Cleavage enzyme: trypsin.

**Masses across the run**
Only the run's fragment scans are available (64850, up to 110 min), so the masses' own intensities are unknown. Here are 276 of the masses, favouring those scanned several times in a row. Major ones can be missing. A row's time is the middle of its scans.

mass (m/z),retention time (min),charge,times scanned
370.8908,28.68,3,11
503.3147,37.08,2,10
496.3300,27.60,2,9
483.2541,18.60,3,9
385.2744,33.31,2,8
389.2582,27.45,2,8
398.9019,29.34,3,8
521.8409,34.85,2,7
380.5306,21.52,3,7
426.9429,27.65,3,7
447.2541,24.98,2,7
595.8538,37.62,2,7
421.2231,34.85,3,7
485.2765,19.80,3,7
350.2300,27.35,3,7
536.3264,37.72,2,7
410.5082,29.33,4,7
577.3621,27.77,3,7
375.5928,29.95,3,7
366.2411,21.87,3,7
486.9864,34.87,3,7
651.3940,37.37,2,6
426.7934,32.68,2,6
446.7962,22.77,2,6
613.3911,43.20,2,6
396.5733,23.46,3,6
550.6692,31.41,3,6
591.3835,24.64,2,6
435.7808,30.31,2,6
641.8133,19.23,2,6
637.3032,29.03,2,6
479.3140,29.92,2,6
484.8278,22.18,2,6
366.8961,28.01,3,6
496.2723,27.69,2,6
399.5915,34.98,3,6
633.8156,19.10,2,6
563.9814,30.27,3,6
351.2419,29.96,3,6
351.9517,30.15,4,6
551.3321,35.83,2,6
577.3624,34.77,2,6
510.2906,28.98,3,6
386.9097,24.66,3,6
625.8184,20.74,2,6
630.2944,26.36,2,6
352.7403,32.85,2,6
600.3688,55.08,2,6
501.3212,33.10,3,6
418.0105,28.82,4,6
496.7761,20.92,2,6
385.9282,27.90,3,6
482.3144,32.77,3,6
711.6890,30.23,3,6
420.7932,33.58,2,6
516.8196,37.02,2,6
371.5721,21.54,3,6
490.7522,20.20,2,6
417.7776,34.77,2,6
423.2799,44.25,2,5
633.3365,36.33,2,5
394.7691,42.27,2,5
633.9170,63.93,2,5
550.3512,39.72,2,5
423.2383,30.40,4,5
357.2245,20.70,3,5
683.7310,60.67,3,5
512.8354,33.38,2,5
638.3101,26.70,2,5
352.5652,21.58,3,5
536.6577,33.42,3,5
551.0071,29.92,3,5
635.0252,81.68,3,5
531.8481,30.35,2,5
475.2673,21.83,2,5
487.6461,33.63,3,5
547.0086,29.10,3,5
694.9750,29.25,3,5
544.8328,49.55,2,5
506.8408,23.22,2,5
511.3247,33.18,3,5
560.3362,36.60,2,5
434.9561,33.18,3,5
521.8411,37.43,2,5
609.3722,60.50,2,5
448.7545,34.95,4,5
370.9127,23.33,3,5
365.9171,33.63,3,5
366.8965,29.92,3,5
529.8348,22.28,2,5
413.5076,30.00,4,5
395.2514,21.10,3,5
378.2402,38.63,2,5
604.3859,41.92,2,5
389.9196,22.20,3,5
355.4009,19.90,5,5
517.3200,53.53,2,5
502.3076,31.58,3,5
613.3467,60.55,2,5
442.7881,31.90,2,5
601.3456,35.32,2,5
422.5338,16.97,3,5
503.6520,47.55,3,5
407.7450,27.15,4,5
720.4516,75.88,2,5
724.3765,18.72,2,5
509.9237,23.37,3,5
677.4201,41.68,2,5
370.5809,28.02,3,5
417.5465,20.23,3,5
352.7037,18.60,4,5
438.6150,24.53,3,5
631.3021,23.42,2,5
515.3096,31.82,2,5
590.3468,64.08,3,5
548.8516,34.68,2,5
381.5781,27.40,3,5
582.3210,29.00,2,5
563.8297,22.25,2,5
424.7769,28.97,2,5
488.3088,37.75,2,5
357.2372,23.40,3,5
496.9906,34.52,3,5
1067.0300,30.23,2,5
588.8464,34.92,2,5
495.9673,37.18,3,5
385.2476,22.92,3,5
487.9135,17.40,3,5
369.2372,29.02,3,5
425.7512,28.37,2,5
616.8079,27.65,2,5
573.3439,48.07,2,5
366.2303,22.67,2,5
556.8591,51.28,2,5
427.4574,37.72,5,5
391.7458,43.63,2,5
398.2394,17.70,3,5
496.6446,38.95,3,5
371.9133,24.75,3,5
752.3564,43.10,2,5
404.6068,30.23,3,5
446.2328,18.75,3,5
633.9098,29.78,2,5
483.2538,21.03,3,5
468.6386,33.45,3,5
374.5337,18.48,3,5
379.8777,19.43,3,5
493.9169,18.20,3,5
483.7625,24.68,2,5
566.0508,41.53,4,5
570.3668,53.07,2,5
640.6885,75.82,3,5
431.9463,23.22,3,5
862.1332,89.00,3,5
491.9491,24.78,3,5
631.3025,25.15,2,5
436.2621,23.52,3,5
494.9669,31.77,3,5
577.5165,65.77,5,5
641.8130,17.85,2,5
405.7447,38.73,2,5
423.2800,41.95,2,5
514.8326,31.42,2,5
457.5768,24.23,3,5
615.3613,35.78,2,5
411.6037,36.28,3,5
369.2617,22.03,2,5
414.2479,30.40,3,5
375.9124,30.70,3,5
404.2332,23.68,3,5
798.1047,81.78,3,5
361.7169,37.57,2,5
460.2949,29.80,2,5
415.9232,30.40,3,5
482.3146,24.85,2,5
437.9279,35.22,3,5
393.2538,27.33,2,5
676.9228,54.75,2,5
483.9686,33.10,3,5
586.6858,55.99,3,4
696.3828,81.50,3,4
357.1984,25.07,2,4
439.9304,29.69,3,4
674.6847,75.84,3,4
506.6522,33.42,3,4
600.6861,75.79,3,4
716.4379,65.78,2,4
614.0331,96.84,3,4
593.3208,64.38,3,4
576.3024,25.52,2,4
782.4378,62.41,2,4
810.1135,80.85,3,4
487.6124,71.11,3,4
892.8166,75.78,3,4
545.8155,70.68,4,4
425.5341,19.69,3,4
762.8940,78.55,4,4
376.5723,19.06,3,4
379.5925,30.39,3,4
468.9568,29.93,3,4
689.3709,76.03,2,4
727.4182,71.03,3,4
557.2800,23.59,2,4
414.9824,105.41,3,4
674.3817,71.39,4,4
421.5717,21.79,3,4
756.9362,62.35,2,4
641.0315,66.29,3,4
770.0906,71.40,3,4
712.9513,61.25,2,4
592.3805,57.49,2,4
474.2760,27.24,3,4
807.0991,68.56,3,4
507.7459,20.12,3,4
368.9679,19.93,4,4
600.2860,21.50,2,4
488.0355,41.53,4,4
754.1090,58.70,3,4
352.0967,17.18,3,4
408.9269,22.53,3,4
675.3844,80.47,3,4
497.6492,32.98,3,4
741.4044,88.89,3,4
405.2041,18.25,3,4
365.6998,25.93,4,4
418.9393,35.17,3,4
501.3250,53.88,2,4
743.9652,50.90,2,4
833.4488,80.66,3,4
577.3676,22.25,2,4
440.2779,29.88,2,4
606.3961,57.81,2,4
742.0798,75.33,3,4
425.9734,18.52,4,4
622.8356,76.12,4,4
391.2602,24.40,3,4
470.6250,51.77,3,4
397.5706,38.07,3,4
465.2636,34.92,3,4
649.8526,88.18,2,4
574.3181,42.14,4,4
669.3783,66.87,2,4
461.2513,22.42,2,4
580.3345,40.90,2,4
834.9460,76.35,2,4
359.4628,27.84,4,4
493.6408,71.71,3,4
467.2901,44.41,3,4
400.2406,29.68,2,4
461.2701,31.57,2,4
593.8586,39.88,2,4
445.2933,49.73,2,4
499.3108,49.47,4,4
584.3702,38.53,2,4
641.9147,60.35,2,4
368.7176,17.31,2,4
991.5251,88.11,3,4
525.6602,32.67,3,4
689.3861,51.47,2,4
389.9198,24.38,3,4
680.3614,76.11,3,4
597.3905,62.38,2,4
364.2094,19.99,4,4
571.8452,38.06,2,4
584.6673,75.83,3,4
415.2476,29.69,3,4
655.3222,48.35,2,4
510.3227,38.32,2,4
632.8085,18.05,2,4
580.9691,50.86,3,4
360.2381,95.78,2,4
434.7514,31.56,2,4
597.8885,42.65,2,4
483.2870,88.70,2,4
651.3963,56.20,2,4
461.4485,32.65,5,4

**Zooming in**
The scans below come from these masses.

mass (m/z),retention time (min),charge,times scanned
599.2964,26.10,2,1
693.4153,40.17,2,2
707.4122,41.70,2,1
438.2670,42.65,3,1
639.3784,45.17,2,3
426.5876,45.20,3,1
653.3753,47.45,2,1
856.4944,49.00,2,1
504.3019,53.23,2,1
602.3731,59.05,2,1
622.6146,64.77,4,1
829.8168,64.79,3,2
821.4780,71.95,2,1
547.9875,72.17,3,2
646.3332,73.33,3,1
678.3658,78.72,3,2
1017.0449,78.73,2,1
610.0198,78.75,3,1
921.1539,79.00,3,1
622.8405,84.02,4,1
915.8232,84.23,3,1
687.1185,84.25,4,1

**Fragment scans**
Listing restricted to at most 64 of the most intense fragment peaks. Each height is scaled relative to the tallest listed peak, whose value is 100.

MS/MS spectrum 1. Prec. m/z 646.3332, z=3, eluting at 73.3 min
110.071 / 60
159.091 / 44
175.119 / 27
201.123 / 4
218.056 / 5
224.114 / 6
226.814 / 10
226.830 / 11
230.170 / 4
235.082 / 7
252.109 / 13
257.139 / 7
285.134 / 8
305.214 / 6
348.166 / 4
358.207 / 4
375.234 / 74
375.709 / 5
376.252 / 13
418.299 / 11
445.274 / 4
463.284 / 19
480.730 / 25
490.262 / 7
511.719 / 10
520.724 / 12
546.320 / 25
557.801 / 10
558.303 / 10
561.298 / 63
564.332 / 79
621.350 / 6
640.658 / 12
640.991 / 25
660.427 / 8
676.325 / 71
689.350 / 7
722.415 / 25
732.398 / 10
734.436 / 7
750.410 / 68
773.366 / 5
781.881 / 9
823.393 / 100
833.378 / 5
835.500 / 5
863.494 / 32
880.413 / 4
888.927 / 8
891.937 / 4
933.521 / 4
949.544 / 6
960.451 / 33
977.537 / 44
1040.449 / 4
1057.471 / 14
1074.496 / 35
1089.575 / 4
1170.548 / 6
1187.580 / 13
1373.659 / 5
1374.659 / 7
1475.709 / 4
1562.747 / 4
ID: [TMTpro]-ASTWLNHFDADSLR (99%)
Ion assignments: 110.071: immonium H | 159.091: immonium W | 175.119: y1 | 201.123: SL internal | 224.114: NH-CO internal | 252.109: NH internal | 257.139: HF-CO internal | 285.134: HF internal | 305.214: tag ion | 358.207: y3-NH3 | 375.234: y3 | 376.252: b1 | 445.274: b2-H2O | 463.284: b2 | 480.730: y8 2+ | 490.262: y4 | 546.320: b3-H2O | 557.801: b7 2+ | 558.303: b7 2+ M+1 | 561.298: y5 | 564.332: b3 | 640.658: prec-NH3 3+ | 640.991: prec-NH3 3+ M+1 | 676.325: y6 | 722.415: a4 | 732.398: b4-H2O | 750.410: b4 | 773.366: b11-NH3 2+ | 781.881: b11 2+ | 823.393: y7 | 835.500: a5 | 863.494: b5 | 949.544: a6 | 960.451: y8 | 977.537: b6 | 1057.471: y9-NH3 | 1074.496: y9 | 1170.548: y10-NH3 | 1187.580: y10 | 1373.659: y11 | 1374.659: y11 M+1 | 1562.747: b11

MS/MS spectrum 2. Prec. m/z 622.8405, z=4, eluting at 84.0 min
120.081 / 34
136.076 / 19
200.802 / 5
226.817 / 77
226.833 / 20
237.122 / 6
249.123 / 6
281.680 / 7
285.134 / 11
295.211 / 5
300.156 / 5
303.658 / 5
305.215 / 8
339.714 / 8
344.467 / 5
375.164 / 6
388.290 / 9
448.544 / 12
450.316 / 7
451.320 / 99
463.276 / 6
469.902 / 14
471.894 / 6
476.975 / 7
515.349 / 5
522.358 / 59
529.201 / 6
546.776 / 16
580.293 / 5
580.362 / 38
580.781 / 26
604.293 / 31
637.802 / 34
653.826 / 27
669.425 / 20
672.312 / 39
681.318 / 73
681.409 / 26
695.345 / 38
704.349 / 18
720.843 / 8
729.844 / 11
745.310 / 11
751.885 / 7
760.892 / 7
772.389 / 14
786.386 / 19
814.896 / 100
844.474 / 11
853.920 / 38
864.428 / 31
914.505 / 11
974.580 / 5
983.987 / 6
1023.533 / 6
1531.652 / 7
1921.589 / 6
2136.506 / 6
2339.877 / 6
ID: HFDEMK[TMTpro]DVTIADLFAK[TMTpro] (99%)
Ion assignments: 120.081: immonium F | 285.134: b2 | 300.156: IAD internal | 305.215: tag ion | 451.320: y1 | 469.902: b9 3+ | 522.358: y2 | 529.201: b4 | 546.776: b6 2+ | 604.293: b7 2+ | 653.826: b8 2+ | 669.425: y3 | 695.345: b9-H2O 2+ | 704.349: b9 2+ | 751.885: b10-H2O 2+ | 760.892: b10 2+ | 853.920: b12 2+ | 983.987: b14 2+

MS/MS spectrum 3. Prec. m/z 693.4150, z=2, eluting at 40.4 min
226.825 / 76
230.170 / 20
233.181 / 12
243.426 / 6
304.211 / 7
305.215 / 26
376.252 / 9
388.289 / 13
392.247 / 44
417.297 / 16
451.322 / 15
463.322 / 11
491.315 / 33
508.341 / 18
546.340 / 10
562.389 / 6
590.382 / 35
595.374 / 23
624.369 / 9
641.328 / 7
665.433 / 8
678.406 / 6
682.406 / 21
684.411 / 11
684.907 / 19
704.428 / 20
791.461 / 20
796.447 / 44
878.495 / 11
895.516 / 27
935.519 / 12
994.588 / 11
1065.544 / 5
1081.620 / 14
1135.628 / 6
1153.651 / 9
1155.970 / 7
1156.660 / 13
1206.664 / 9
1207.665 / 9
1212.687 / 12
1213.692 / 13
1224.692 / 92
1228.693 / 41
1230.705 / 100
ID: [TMTpro]-SVVNSSGK[TMTpro] (99%)
Ion assignments: 305.215: tag ion | 392.247: b1 | 451.322: y1 | 463.322: a2 | 491.315: b2 | 508.341: y2 | 562.389: a3 | 590.382: b3 | 595.374: y3 | 682.406: y4 | 684.411: prec-H2O 2+ | 684.907: prec-NH3 2+ | 704.428: b4 | 791.461: b5 | 796.447: y5 | 878.495: b6 | 895.516: y6 | 935.519: b7 | 994.588: y7

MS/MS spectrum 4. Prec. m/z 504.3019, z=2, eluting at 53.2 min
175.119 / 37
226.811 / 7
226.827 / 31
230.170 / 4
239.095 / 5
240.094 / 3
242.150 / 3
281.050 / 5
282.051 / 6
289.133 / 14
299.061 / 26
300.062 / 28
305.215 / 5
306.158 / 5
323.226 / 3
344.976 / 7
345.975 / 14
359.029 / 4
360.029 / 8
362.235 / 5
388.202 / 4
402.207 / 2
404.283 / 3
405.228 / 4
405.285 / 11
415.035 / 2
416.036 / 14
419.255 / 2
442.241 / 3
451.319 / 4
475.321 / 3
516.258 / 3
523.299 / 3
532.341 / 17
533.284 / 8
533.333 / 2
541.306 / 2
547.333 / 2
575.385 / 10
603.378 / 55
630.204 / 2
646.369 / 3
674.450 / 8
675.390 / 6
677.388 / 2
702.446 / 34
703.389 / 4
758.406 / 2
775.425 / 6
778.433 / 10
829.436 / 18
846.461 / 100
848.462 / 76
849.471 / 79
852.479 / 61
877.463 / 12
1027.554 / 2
ID: [TMTpro]-GLGAVMR (99%)
Ion assignments: 175.119: y1 | 242.150: LGA internal | 289.133: y2-NH3 | 305.215: tag ion | 306.158: y2 | 362.235: b1 | 388.202: y3-NH3 | 405.228: y3 | 475.321: b2 | 516.258: y5-NH3 | 532.341: b3 | 533.284: y5 | 575.385: a4 | 603.378: b4 | 646.369: y6 | 674.450: a5 | 702.446: b5

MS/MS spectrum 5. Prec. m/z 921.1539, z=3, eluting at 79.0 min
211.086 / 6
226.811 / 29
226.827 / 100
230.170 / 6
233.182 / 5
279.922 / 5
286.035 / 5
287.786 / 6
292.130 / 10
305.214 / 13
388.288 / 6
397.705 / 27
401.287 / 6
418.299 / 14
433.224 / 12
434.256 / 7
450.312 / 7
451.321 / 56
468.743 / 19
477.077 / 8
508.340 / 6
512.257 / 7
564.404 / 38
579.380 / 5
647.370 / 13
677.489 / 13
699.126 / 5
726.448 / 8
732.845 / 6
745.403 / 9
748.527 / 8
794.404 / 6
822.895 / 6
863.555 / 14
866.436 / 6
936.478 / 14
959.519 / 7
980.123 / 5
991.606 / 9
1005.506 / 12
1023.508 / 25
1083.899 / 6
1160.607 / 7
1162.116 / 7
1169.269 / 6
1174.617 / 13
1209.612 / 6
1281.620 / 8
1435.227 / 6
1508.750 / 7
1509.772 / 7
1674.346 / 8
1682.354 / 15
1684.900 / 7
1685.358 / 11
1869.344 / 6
ID: [TMTpro]-DAGVM[Oxidation]AASWAQYQAQDALIK[TMTpro] (99%)
Ion assignments: 305.214: tag ion | 451.321: y1 | 564.404: y2 | 647.370: b4 | 677.489: y3 | 748.527: y4 | 794.404: b5 | 863.555: y5 | 936.478: b7 | 959.519: b8-CH4SO | 991.606: y6 | 1005.506: b8-H2O | 1023.508: b8

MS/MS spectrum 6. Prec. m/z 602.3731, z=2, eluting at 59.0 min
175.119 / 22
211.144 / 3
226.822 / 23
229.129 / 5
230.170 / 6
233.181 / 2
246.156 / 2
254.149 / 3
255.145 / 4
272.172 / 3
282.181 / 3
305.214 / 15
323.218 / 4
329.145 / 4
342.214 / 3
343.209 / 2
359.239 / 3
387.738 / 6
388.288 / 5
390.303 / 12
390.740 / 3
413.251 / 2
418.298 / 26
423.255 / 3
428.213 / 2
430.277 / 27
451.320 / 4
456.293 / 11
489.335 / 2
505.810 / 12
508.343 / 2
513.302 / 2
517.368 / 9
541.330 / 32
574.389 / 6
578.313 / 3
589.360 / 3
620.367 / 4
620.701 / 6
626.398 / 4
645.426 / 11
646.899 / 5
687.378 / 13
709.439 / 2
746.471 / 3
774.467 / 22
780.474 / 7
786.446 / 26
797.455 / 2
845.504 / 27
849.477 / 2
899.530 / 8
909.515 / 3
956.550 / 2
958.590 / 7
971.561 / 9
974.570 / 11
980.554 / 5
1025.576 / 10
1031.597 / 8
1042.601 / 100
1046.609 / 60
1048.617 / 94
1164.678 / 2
ID: [TMTpro]-IVGAEALAR (99%)
Ion assignments: 175.119: y1 | 229.129: y2-NH3 | 246.156: y2 | 305.214: tag ion | 329.145: GAEA internal | 342.214: y3-NH3 | 359.239: y3 | 390.303: a1 | 413.251: y4-NH3 | 418.298: b1 | 430.277: y4 | 517.368: b2 | 574.389: b3 | 645.426: b4 | 687.378: y7 | 746.471: a5 | 774.467: b5 | 786.446: y8 | 845.504: b6 | 958.590: b7

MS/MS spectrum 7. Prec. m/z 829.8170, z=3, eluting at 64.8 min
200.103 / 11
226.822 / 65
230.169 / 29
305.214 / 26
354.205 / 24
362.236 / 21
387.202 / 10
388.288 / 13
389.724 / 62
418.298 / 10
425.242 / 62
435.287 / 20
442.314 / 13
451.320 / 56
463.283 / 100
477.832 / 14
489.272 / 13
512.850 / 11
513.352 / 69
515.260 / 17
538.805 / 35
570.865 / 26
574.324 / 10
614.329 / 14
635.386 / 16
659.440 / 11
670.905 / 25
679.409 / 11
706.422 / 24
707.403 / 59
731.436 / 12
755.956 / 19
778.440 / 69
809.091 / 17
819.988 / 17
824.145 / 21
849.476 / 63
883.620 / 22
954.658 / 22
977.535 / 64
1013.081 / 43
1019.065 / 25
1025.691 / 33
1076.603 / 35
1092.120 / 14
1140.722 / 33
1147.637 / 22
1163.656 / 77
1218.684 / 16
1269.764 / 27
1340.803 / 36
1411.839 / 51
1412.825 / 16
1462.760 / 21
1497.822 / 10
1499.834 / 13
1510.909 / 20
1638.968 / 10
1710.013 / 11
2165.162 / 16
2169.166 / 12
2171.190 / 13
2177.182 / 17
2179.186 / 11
ID: [TMTpro]-GTPFAAQVAAEDAAK[TMTpro]K[TMTpro] (99%)
Ion assignments: 200.103: AQ internal | 305.214: tag ion | 362.236: b1 | 387.202: PFAA internal | 435.287: a2 | 442.314: y2 2+ | 451.320: y1 | 463.283: b2 | 477.832: y3 2+ | 513.352: y4 2+ | 515.260: PFAAQ internal | 570.865: y5 2+ | 614.329: PFAAQV internal | 635.386: y6 2+ | 670.905: y7 2+ | 679.409: a4 | 706.422: y8 2+ | 707.403: b4 | 755.956: y9 2+ | 778.440: b5 | 819.988: y10 2+ | 824.145: prec-NH3 3+ | 849.476: b6 | 883.620: y2 | 954.658: y3 | 977.535: b7 | 1013.081: y14 2+ | 1019.065: b15 2+ | 1025.691: y4 | 1076.603: b8 | 1140.722: y5 | 1147.637: b9 | 1218.684: b10 | 1269.764: y6 | 1340.803: y7 | 1411.839: y8 | 1462.760: b12 | 1510.909: y9 | 1638.968: y10 | 1710.013: y11

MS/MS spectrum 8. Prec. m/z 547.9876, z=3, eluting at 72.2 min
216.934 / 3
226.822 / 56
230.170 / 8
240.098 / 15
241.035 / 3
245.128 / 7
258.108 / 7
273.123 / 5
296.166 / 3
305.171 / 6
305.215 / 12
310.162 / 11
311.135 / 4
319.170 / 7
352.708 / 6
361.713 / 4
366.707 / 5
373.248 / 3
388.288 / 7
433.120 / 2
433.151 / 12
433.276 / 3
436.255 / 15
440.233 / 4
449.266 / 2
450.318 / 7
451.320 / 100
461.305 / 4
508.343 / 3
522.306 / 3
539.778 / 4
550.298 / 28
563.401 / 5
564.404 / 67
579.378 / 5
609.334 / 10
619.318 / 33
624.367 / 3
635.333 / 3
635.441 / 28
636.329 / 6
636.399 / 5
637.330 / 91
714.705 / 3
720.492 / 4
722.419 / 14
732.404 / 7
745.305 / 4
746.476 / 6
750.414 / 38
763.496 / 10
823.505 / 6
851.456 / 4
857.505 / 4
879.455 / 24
ID: [TMTpro]-MNSIEQALK[TMTpro] (99%)
Ion assignments: 240.098: EQ-H2O internal | 258.108: EQ internal | 305.215: tag ion | 436.255: b1 | 451.320: y1 | 522.306: a2 | 550.298: b2 | 564.404: y2 | 609.334: a3 | 619.318: b3-H2O | 635.441: y3 | 637.330: b3 | 722.419: a4 | 732.404: b4-H2O | 746.476: y4-NH3 | 750.414: b4 | 763.496: y4 | 851.456: a5 | 879.455: b5

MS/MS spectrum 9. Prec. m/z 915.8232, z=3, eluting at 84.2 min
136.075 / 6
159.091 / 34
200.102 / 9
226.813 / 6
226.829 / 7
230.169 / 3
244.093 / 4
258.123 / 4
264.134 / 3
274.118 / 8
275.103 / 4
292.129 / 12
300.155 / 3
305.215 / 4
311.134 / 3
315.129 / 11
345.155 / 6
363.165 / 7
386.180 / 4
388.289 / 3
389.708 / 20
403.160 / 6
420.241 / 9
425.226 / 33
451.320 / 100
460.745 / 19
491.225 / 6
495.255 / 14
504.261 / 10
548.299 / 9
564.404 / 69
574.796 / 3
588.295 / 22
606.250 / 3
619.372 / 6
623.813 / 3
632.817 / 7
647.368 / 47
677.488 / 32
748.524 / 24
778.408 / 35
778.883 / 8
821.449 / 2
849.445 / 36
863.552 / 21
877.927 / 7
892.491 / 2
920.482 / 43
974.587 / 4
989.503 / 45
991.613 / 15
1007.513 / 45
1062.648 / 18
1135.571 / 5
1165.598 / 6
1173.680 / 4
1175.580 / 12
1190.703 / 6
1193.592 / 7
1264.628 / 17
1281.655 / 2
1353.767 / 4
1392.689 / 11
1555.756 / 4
Against scan 5, this peptide measures about 15.99 Da lighter. Shared peaks include scan 5's b4, y1, y2, y3, y4, y5 and y6. Shifted by that mass: scan 5's b5 to 778.408, b7 to 920.482, b8 to 1007.513.
ID: [TMTpro]-DAGVMAASWAQYQAQDALIK[TMTpro] (99%)
Ion assignments: 136.075: immonium Y | 159.091: immonium W | 200.102: AQ internal | 244.093: QD internal | 258.123: WA internal | 264.134: QY-CO internal | 274.118: SW internal | 292.129: QY internal | 300.155: DAL internal | 305.215: tag ion | 315.129: AQD internal | 345.155: ASW internal | 363.165: AQY internal | 386.180: WAQ internal | 420.241: b1 | 451.320: y1 | 491.225: AQYQ internal | 548.299: b3 | 564.404: y2 | 619.372: a4 | 647.368: b4 | 677.488: y3 | 748.524: y4 | 778.408: b5 | 821.449: a6 | 849.445: b6 | 863.552: y5 | 892.491: a7 | 920.482: b7 | 974.587: y6-NH3 | 989.503: b8-H2O | 991.613: y6 | 1007.513: b8 | 1062.648: y7 | 1165.598: a9 | 1173.680: y8-NH3 | 1175.580: b9-H2O | 1190.703: y8 | 1193.592: b9 | 1264.628: b10 | 1353.767: y9 | 1392.689: b11 | 1555.756: b12

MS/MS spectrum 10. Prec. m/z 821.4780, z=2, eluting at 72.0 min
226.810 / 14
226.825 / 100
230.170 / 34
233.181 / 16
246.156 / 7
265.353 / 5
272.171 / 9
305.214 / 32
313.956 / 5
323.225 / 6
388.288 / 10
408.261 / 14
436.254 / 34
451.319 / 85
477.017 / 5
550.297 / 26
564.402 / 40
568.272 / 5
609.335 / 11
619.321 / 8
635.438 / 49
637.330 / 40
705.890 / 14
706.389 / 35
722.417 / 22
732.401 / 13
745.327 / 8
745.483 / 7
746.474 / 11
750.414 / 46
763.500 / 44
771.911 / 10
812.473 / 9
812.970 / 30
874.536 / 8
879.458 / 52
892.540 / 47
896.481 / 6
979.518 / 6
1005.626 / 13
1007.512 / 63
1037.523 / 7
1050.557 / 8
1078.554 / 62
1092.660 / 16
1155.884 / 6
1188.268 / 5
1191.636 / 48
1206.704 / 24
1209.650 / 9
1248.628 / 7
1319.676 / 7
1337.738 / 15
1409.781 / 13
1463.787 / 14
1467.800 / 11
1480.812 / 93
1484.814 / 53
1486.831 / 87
Same neutral mass as scan 8, in a different charge state and at about the same time. The peaks in common include that scan's b2, b3, b4, b5, y1, y2, y3 and y4.
ID: [TMTpro]-MNSIEQALK[TMTpro] (99%)
Ion assignments: 305.214: tag ion | 408.261: a1 | 436.254: b1 | 451.319: y1 | 550.297: b2 | 564.402: y2 | 609.335: a3 | 619.321: b3-H2O | 635.438: y3 | 637.330: b3 | 722.417: a4 | 732.401: b4-H2O | 746.474: y4-NH3 | 750.414: b4 | 763.500: y4 | 812.473: prec-H2O 2+ | 812.970: prec-NH3 2+ | 874.536: y5-H2O | 879.458: b5 | 892.540: y5 | 979.518: a6 | 1005.626: y6 | 1007.512: b6 | 1050.557: a7 | 1078.554: b7 | 1092.660: y7 | 1191.636: b8 | 1206.704: y8

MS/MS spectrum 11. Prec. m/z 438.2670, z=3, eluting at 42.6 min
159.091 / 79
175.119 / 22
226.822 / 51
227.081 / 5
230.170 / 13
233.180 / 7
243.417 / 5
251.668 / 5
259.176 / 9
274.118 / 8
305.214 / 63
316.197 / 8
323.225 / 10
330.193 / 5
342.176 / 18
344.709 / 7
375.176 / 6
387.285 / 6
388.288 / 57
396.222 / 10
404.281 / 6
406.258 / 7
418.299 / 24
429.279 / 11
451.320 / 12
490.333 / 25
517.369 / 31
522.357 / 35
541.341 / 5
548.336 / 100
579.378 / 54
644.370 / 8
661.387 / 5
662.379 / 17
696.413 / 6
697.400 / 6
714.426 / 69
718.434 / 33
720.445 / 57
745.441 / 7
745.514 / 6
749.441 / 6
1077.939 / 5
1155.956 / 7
ID: no confident match

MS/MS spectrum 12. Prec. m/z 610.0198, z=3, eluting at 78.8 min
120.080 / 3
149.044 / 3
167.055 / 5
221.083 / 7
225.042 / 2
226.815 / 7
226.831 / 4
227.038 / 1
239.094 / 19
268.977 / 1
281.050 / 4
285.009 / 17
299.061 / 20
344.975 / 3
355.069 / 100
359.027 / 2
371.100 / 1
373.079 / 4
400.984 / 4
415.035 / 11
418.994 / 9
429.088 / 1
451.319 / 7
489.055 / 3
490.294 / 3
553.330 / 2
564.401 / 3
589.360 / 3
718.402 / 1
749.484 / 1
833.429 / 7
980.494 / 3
ID: [TMTpro]-GQVEDFVNAIK[TMTpro] (90%)
Ion assignments: 120.080: immonium F | 451.319: y1 | 490.294: b2 | 564.401: y2 | 589.360: b3 | 718.402: b4 | 749.484: y4 | 833.429: b5 | 980.494: b6

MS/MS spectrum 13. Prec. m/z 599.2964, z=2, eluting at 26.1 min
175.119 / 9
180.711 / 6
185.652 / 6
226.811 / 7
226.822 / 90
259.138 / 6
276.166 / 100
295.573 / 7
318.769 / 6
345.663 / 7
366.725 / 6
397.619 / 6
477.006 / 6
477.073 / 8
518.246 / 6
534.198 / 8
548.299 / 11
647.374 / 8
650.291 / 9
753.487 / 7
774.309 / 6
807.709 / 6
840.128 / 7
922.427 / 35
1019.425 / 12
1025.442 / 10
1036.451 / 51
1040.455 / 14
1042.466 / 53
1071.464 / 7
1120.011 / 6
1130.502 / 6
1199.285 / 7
ID: [TMTpro]-NEVC[Carbamidomethyl]DTR (95%)
Ion assignments: 175.119: y1 | 259.138: y2-NH3 | 276.166: y2 | 534.198: y4-NH3 | 548.299: b2 | 647.374: b3 | 650.291: y5 | 922.427: b5

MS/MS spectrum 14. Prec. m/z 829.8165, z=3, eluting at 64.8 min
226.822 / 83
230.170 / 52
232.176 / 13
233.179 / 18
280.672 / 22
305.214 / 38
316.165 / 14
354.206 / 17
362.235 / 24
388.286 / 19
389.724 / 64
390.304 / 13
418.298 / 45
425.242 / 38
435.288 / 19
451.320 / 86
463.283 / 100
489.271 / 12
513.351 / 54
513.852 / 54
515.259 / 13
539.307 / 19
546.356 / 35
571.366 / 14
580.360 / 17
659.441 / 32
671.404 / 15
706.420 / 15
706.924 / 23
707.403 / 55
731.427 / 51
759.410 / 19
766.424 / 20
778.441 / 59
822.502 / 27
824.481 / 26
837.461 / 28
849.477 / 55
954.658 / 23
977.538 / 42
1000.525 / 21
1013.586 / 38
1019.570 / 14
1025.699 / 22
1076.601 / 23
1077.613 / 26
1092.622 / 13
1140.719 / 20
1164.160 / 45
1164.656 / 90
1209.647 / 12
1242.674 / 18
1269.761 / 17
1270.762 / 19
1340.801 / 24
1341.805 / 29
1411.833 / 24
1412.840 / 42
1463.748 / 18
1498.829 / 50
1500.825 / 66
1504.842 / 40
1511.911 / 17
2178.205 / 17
Same precursor as scan 7 and at about the same time. Recurring here: scan 7's y3, y4, y4 2+, y5, y6, y7, y8 and y8 2+.
ID: [TMTpro]-GTPFAAQVAAEDAAK[TMTpro]K[TMTpro] (99%)
Ion assignments: 305.214: tag ion | 316.165: PFA internal | 362.235: b1 | 435.288: a2 | 451.320: y1 | 463.283: b2 | 513.351: y4 2+ | 513.852: y4 2+ M+1 | 515.259: PFAAQ internal | 706.420: y8 2+ | 706.924: y8 2+ M+1 | 707.403: b4 | 778.441: b5 | 849.477: b6 | 954.658: y3 | 977.538: b7 | 1025.699: y4 | 1076.601: b8 | 1077.613: b8 M+1 | 1140.719: y5 | 1269.761: y6 | 1270.762: y6 M+1 | 1340.801: y7 | 1341.805: y7 M+1 | 1411.833: y8
Likely also present: [TMTpro]-LQLYAGEEK[TMTpro] (2+, m/z 829.98): 546.356: b2 | 580.360: y2 | 659.441: b3 | 766.424: y4 | 822.502: b4 | 837.461: y5 | 1000.525: y6

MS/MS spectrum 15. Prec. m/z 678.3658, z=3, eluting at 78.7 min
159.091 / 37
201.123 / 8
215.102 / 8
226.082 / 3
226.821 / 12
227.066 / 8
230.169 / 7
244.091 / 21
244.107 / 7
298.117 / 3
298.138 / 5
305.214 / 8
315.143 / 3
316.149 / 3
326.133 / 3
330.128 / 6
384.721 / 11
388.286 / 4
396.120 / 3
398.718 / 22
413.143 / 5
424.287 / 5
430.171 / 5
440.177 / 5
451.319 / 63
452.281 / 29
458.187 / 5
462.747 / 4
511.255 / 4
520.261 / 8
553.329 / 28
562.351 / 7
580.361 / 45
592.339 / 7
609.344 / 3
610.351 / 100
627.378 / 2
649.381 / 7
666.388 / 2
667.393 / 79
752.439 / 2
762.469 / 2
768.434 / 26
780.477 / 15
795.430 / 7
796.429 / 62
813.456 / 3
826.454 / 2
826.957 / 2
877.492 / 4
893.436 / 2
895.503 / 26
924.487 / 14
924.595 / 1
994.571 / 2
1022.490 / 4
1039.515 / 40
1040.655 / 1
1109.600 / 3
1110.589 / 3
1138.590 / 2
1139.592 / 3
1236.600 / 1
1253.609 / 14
ID: [TMTpro]-FTGWQDVDLSEK[TMTpro] (99%)
Ion assignments: 159.091: immonium W | 201.123: LS internal | 215.102: DV internal | 244.091: QD internal | 244.107: GW internal | 298.138: DLS-H2O internal | 305.214: tag ion | 315.143: WQ internal | 316.149: DLS internal | 330.128: DVD internal | 424.287: a1 | 430.171: WQD internal | 451.319: y1 | 452.281: b1 | 458.187: QDVD internal | 553.329: b2 | 562.351: y2-H2O | 580.361: y2 | 592.339: b3-H2O | 610.351: b3 | 649.381: y3-H2O | 667.393: y3 | 762.469: y4-H2O | 768.434: a4 | 780.477: y4 | 796.429: b4 | 877.492: y5-H2O | 895.503: y5 | 924.487: b5 | 994.571: y6 | 1022.490: b6-NH3 | 1039.515: b6 | 1109.600: y7 | 1110.589: a7 | 1138.590: b7 | 1139.592: b7 M+1 | 1253.609: b8

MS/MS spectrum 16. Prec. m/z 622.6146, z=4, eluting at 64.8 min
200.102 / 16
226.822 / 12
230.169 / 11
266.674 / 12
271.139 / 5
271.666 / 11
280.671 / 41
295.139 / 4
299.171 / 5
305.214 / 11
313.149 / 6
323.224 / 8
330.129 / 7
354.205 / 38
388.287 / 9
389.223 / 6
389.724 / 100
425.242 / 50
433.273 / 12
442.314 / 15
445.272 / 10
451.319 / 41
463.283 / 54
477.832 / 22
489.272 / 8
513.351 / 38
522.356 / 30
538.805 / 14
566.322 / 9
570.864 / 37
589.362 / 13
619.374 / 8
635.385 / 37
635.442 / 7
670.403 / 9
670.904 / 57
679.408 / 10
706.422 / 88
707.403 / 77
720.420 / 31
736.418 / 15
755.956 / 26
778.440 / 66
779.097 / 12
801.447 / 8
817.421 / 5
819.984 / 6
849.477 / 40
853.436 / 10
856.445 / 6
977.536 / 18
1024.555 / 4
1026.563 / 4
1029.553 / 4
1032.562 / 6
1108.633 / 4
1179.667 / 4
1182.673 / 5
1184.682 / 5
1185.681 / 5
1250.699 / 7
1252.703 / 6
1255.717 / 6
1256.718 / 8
Same neutral mass as scan 7, at another charge and at about the same time. Shared peaks include that scan's y3 2+, y4 2+, y5 2+, y6 2+, y7 2+, y8 2+, y9 2+ and y10 2+.
ID: [TMTpro]-GTPFAAQVAAEDAAK[TMTpro]K[TMTpro] (99%)
Ion assignments: 200.102: AQ internal | 271.139: AAQ internal | 299.171: AQV internal | 305.214: tag ion | 442.314: y2 2+ | 445.272: b2-H2O | 451.319: y1 | 463.283: b2 | 477.832: y3 2+ | 513.351: y4 2+ | 570.864: y5 2+ | 635.385: y6 2+ | 670.904: y7 2+ | 679.408: a4 | 706.422: y8 2+ | 707.403: b4 | 755.956: y9 2+ | 778.440: b5 | 819.984: y10 2+ | 849.477: b6 | 977.536: b7

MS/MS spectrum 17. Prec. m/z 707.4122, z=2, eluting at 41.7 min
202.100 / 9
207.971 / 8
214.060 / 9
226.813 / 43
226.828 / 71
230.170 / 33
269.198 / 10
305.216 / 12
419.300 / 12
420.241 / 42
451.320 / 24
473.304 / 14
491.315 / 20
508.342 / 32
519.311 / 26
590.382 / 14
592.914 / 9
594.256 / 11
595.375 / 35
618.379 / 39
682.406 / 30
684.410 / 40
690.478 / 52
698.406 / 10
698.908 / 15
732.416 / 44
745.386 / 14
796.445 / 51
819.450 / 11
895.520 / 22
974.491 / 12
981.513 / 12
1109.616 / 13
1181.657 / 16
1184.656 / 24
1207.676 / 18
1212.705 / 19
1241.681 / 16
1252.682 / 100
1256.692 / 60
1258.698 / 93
Compared with scan 3, this peptide measures about 27.99 Da heavier. Shared peaks include that scan's y1, y2, y3, y4, y5 and y6. Moved by the same mass: scan 3's b1 to 420.241, b2 to 519.311, b3 to 618.379, b4 to 732.416, b5 to 819.450.
ID: [TMTpro]-S[Formyl]VVNSSGK[TMTpro] (90%)
Ion assignments: 305.216: tag ion | 420.241: b1 | 451.320: y1 | 491.315: a2 | 508.342: y2 | 519.311: b2 | 590.382: a3 | 595.375: y3 | 618.379: b3 | 682.406: y4 | 698.406: prec-H2O 2+ | 698.908: prec-NH3 2+ | 732.416: b4 | 796.445: y5 | 819.450: b5 | 895.520: y6

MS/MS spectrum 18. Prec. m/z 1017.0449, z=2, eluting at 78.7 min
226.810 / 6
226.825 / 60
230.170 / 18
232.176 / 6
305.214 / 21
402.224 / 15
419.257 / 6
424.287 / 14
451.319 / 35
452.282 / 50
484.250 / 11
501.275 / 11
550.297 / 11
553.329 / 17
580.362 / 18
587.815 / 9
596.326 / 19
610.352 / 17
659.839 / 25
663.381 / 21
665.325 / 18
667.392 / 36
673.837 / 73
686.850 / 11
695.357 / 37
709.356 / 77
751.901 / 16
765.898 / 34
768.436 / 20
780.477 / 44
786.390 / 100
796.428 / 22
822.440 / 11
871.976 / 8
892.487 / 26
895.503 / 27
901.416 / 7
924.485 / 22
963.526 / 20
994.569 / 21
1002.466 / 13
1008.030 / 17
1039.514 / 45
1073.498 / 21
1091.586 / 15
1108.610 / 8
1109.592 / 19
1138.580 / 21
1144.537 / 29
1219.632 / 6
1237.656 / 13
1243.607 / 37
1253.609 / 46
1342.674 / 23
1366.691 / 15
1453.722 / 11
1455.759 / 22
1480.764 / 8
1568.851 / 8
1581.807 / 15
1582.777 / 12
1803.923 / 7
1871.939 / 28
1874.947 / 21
The same neutral mass as scan 15, at another charge and at about the same time. Shared peaks include scan 15's b8, y1, y2, y3, y4, y5, y6 and y7.
ID: [TMTpro]-FTGWQDVDLSEK[TMTpro] (99%)
Ion assignments: 305.214: tag ion | 424.287: a1 | 451.319: y1 | 452.282: b1 | 553.329: b2 | 580.362: y2 | 610.352: b3 | 667.392: y3 | 768.436: a4 | 780.477: y4 | 796.428: b4 | 895.503: y5 | 924.485: b5 | 994.569: y6 | 1008.030: prec-H2O 2+ | 1039.514: b6 | 1091.586: y7-H2O | 1109.592: y7 | 1138.580: b7 | 1237.656: y8 | 1253.609: b8 | 1366.691: b9 | 1453.722: b10 | 1480.764: y10 | 1581.807: y11 | 1582.777: b11

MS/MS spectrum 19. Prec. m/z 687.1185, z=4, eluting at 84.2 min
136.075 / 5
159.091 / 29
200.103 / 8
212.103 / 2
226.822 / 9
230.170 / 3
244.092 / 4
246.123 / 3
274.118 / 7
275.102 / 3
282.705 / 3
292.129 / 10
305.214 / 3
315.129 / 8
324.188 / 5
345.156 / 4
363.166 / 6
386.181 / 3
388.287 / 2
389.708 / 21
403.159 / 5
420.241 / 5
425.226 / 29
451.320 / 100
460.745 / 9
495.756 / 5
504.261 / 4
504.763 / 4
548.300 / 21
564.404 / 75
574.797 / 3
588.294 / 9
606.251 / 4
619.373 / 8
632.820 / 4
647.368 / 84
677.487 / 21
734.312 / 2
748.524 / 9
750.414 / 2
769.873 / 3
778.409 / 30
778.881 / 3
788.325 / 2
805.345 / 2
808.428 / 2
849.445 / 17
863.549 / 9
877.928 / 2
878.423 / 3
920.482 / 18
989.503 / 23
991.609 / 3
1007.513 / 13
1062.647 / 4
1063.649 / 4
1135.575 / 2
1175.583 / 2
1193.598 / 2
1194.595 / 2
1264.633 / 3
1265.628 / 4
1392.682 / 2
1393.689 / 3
Same neutral mass as scan 9, in a different charge state and at about the same time. Shared peaks include that scan's b11, y1, y2, y3, y4, y5, y6 and y7.
ID: [TMTpro]-DAGVMAASWAQYQAQDALIK[TMTpro] (99%)
Ion assignments: 136.075: immonium Y | 159.091: immonium W | 200.103: AQ internal | 244.092: QD internal | 246.123: SW-CO internal | 274.118: SW internal | 282.705: y2 2+ | 292.129: QY internal | 305.214: tag ion | 315.129: AQD internal | 345.156: ASW internal | 363.166: AQY internal | 386.181: WAQ internal | 420.241: b1 | 451.320: y1 | 548.300: b3 | 564.404: y2 | 619.373: a4 | 647.368: b4 | 677.487: y3 | 748.524: y4 | 750.414: a5 | 778.409: b5 | 849.445: b6 | 863.549: y5 | 920.482: b7 | 989.503: b8-H2O | 991.609: y6 | 1007.513: b8 | 1062.647: y7 | 1063.649: y7 M+1 | 1175.583: b9-H2O | 1193.598: b9 | 1194.595: b9 M+1 | 1264.633: b10 | 1265.628: b10 M+1 | 1392.682: b11 | 1393.689: b11 M+1

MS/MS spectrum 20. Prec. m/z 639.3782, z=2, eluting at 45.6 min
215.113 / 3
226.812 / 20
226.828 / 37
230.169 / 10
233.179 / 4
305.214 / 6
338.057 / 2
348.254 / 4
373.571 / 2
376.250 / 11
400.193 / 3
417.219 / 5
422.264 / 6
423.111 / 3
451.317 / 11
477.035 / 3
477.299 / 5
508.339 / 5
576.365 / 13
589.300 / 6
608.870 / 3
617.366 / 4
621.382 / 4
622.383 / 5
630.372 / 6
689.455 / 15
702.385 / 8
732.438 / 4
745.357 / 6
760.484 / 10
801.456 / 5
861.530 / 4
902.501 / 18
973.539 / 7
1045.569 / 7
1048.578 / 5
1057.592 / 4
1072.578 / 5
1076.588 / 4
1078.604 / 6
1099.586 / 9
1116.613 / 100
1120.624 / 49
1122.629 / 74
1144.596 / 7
ID: [TMTpro]-ATVLATGGAGR (99%)
Ion assignments: 215.113: y2-NH3 | 305.214: tag ion | 348.254: a1 | 376.250: b1 | 400.193: y5-NH3 | 417.219: y5 | 477.299: b2 | 576.365: b3 | 589.300: y7 | 630.372: prec-H2O 2+ | 689.455: b4 | 702.385: y8 | 760.484: b5 | 801.456: y9 | 861.530: b6 | 902.501: y10

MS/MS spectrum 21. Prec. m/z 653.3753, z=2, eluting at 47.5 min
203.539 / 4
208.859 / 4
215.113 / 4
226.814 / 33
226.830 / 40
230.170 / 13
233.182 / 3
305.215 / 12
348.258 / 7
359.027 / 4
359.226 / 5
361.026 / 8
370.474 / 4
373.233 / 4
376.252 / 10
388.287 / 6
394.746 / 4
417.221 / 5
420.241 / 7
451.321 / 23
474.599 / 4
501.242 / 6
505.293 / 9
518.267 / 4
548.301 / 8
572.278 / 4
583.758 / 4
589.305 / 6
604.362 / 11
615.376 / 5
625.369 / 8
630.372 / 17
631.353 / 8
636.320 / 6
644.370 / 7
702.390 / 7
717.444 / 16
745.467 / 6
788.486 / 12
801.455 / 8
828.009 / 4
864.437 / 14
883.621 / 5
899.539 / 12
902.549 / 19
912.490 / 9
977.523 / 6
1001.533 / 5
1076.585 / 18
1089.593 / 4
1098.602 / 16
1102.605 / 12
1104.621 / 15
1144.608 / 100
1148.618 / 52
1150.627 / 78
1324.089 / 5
Relative to scan 20, the neutral mass is about 27.99 Da heavier. Recurring here: that scan's b1, y5, y7, y8 and y9. Shifted by that mass: that scan's b2 to 505.293, b3 to 604.362, b4 to 717.444, b5 to 788.486.
ID: [TMTpro]-AT[Formyl]VLATGGAGR (90%)
Ion assignments: 215.113: y2-NH3 | 305.215: tag ion | 348.258: a1 | 376.252: b1 | 417.221: y5 | 501.242: y6-NH3 | 505.293: b2 | 518.267: y6 | 572.278: y7-NH3 | 589.305: y7 | 604.362: b3 | 644.370: prec-H2O 2+ | 702.390: y8 | 717.444: b4 | 788.486: b5 | 801.455: y9 | 912.490: y10-H2O

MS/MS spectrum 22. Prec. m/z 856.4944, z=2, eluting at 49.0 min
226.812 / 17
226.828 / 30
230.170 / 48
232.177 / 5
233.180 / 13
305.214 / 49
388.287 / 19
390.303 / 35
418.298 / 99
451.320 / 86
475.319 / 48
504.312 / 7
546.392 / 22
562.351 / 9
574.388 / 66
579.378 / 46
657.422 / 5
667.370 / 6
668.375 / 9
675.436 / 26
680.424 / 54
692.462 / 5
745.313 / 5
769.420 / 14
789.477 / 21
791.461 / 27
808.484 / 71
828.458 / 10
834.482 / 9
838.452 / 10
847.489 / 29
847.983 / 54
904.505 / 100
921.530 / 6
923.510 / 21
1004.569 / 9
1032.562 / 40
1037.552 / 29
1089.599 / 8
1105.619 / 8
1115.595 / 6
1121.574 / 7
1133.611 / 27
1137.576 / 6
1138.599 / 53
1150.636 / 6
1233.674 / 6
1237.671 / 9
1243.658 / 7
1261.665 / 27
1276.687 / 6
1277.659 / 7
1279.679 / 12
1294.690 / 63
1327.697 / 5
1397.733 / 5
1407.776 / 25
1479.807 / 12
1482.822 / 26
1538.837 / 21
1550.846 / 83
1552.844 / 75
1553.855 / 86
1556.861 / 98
ID: [TMTpro]-LGVTNDQTQK[TMTpro] (99%)
Ion assignments: 305.214: tag ion | 390.303: a1 | 418.298: b1 | 451.320: y1 | 475.319: b2 | 546.392: a3 | 562.351: y2-NH3 | 574.388: b3 | 579.378: y2 | 657.422: b4-H2O | 675.436: b4 | 680.424: y3 | 789.477: b5 | 791.461: y4-NH3 | 808.484: y4 | 847.489: prec-H2O 2+ | 847.983: prec-NH3 2+ | 904.505: b6 | 923.510: y5 | 1004.569: a7 | 1032.562: b7 | 1037.552: y6 | 1105.619: a8 | 1115.595: b8-H2O | 1121.574: y7-NH3 | 1133.611: b8 | 1138.599: y7 | 1233.674: a9 | 1237.671: y8 | 1243.658: b9-H2O | 1261.665: b9 | 1276.687: y9-H2O | 1277.659: y9-NH3 | 1294.690: y9

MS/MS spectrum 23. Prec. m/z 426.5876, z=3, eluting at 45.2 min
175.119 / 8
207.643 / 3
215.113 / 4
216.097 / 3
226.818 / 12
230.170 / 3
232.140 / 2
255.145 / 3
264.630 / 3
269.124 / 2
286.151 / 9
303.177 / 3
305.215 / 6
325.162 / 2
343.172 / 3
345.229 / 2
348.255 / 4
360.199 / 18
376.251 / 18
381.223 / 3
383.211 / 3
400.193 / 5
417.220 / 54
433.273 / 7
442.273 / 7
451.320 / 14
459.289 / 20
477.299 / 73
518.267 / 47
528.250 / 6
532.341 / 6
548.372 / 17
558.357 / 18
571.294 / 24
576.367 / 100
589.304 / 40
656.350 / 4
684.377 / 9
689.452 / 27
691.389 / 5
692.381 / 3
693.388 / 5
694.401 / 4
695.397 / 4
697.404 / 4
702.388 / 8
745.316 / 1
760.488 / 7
The same neutral mass as scan 20, in a different charge state and at about the same time. Recurring here: that scan's b1, b2, b3, b4, b5, y5, y7 and y8.
ID: [TMTpro]-ATVLATGGAGR (99%)
Ion assignments: 175.119: y1 | 215.113: y2-NH3 | 216.097: TGG internal | 232.140: y2 | 286.151: y3-NH3 | 303.177: y3 | 305.215: tag ion | 343.172: y4-NH3 | 348.255: a1 | 360.199: y4 | 376.251: b1 | 400.193: y5-NH3 | 417.220: y5 | 459.289: b2-H2O | 477.299: b2 | 518.267: y6 | 548.372: a3 | 558.357: b3-H2O | 571.294: y7-H2O | 576.367: b3 | 589.304: y7 | 684.377: y8-H2O | 689.452: b4 | 702.388: y8 | 760.488: b5

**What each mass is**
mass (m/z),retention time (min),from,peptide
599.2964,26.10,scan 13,[TMTpro]-NEVC[Carbamidomethyl]DTR
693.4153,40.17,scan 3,[TMTpro]-SVVNSSGK[TMTpro]
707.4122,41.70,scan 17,[TMTpro]-S[Formyl]VVNSSGK[TMTpro]
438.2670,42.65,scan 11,unassigned
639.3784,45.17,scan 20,[TMTpro]-ATVLATGGAGR
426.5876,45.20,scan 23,[TMTpro]-ATVLATGGAGR
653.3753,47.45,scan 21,[TMTpro]-AT[Formyl]VLATGGAGR
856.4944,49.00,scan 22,[TMTpro]-LGVTNDQTQK[TMTpro]
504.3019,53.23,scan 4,[TMTpro]-GLGAVMR
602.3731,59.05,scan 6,[TMTpro]-IVGAEALAR
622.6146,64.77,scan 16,[TMTpro]-GTPFAAQVAAEDAAK[TMTpro]K[TMTpro]
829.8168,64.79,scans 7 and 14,[TMTpro]-GTPFAAQVAAEDAAK[TMTpro]K[TMTpro]
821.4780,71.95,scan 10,[TMTpro]-MNSIEQALK[TMTpro]
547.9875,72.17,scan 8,[TMTpro]-MNSIEQALK[TMTpro]
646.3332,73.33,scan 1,[TMTpro]-ASTWLNHFDADSLR
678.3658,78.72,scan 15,[TMTpro]-FTGWQDVDLSEK[TMTpro]
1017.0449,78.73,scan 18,[TMTpro]-FTGWQDVDLSEK[TMTpro]
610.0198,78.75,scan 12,[TMTpro]-GQVEDFVNAIK[TMTpro]
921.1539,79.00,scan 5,[TMTpro]-DAGVM[Oxidation]AASWAQYQAQDALIK[TMTpro]
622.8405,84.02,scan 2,HFDEMK[TMTpro]DVTIADLFAK[TMTpro]
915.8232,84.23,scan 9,[TMTpro]-DAGVMAASWAQYQAQDALIK[TMTpro]
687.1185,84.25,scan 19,[TMTpro]-DAGVMAASWAQYQAQDALIK[TMTpro]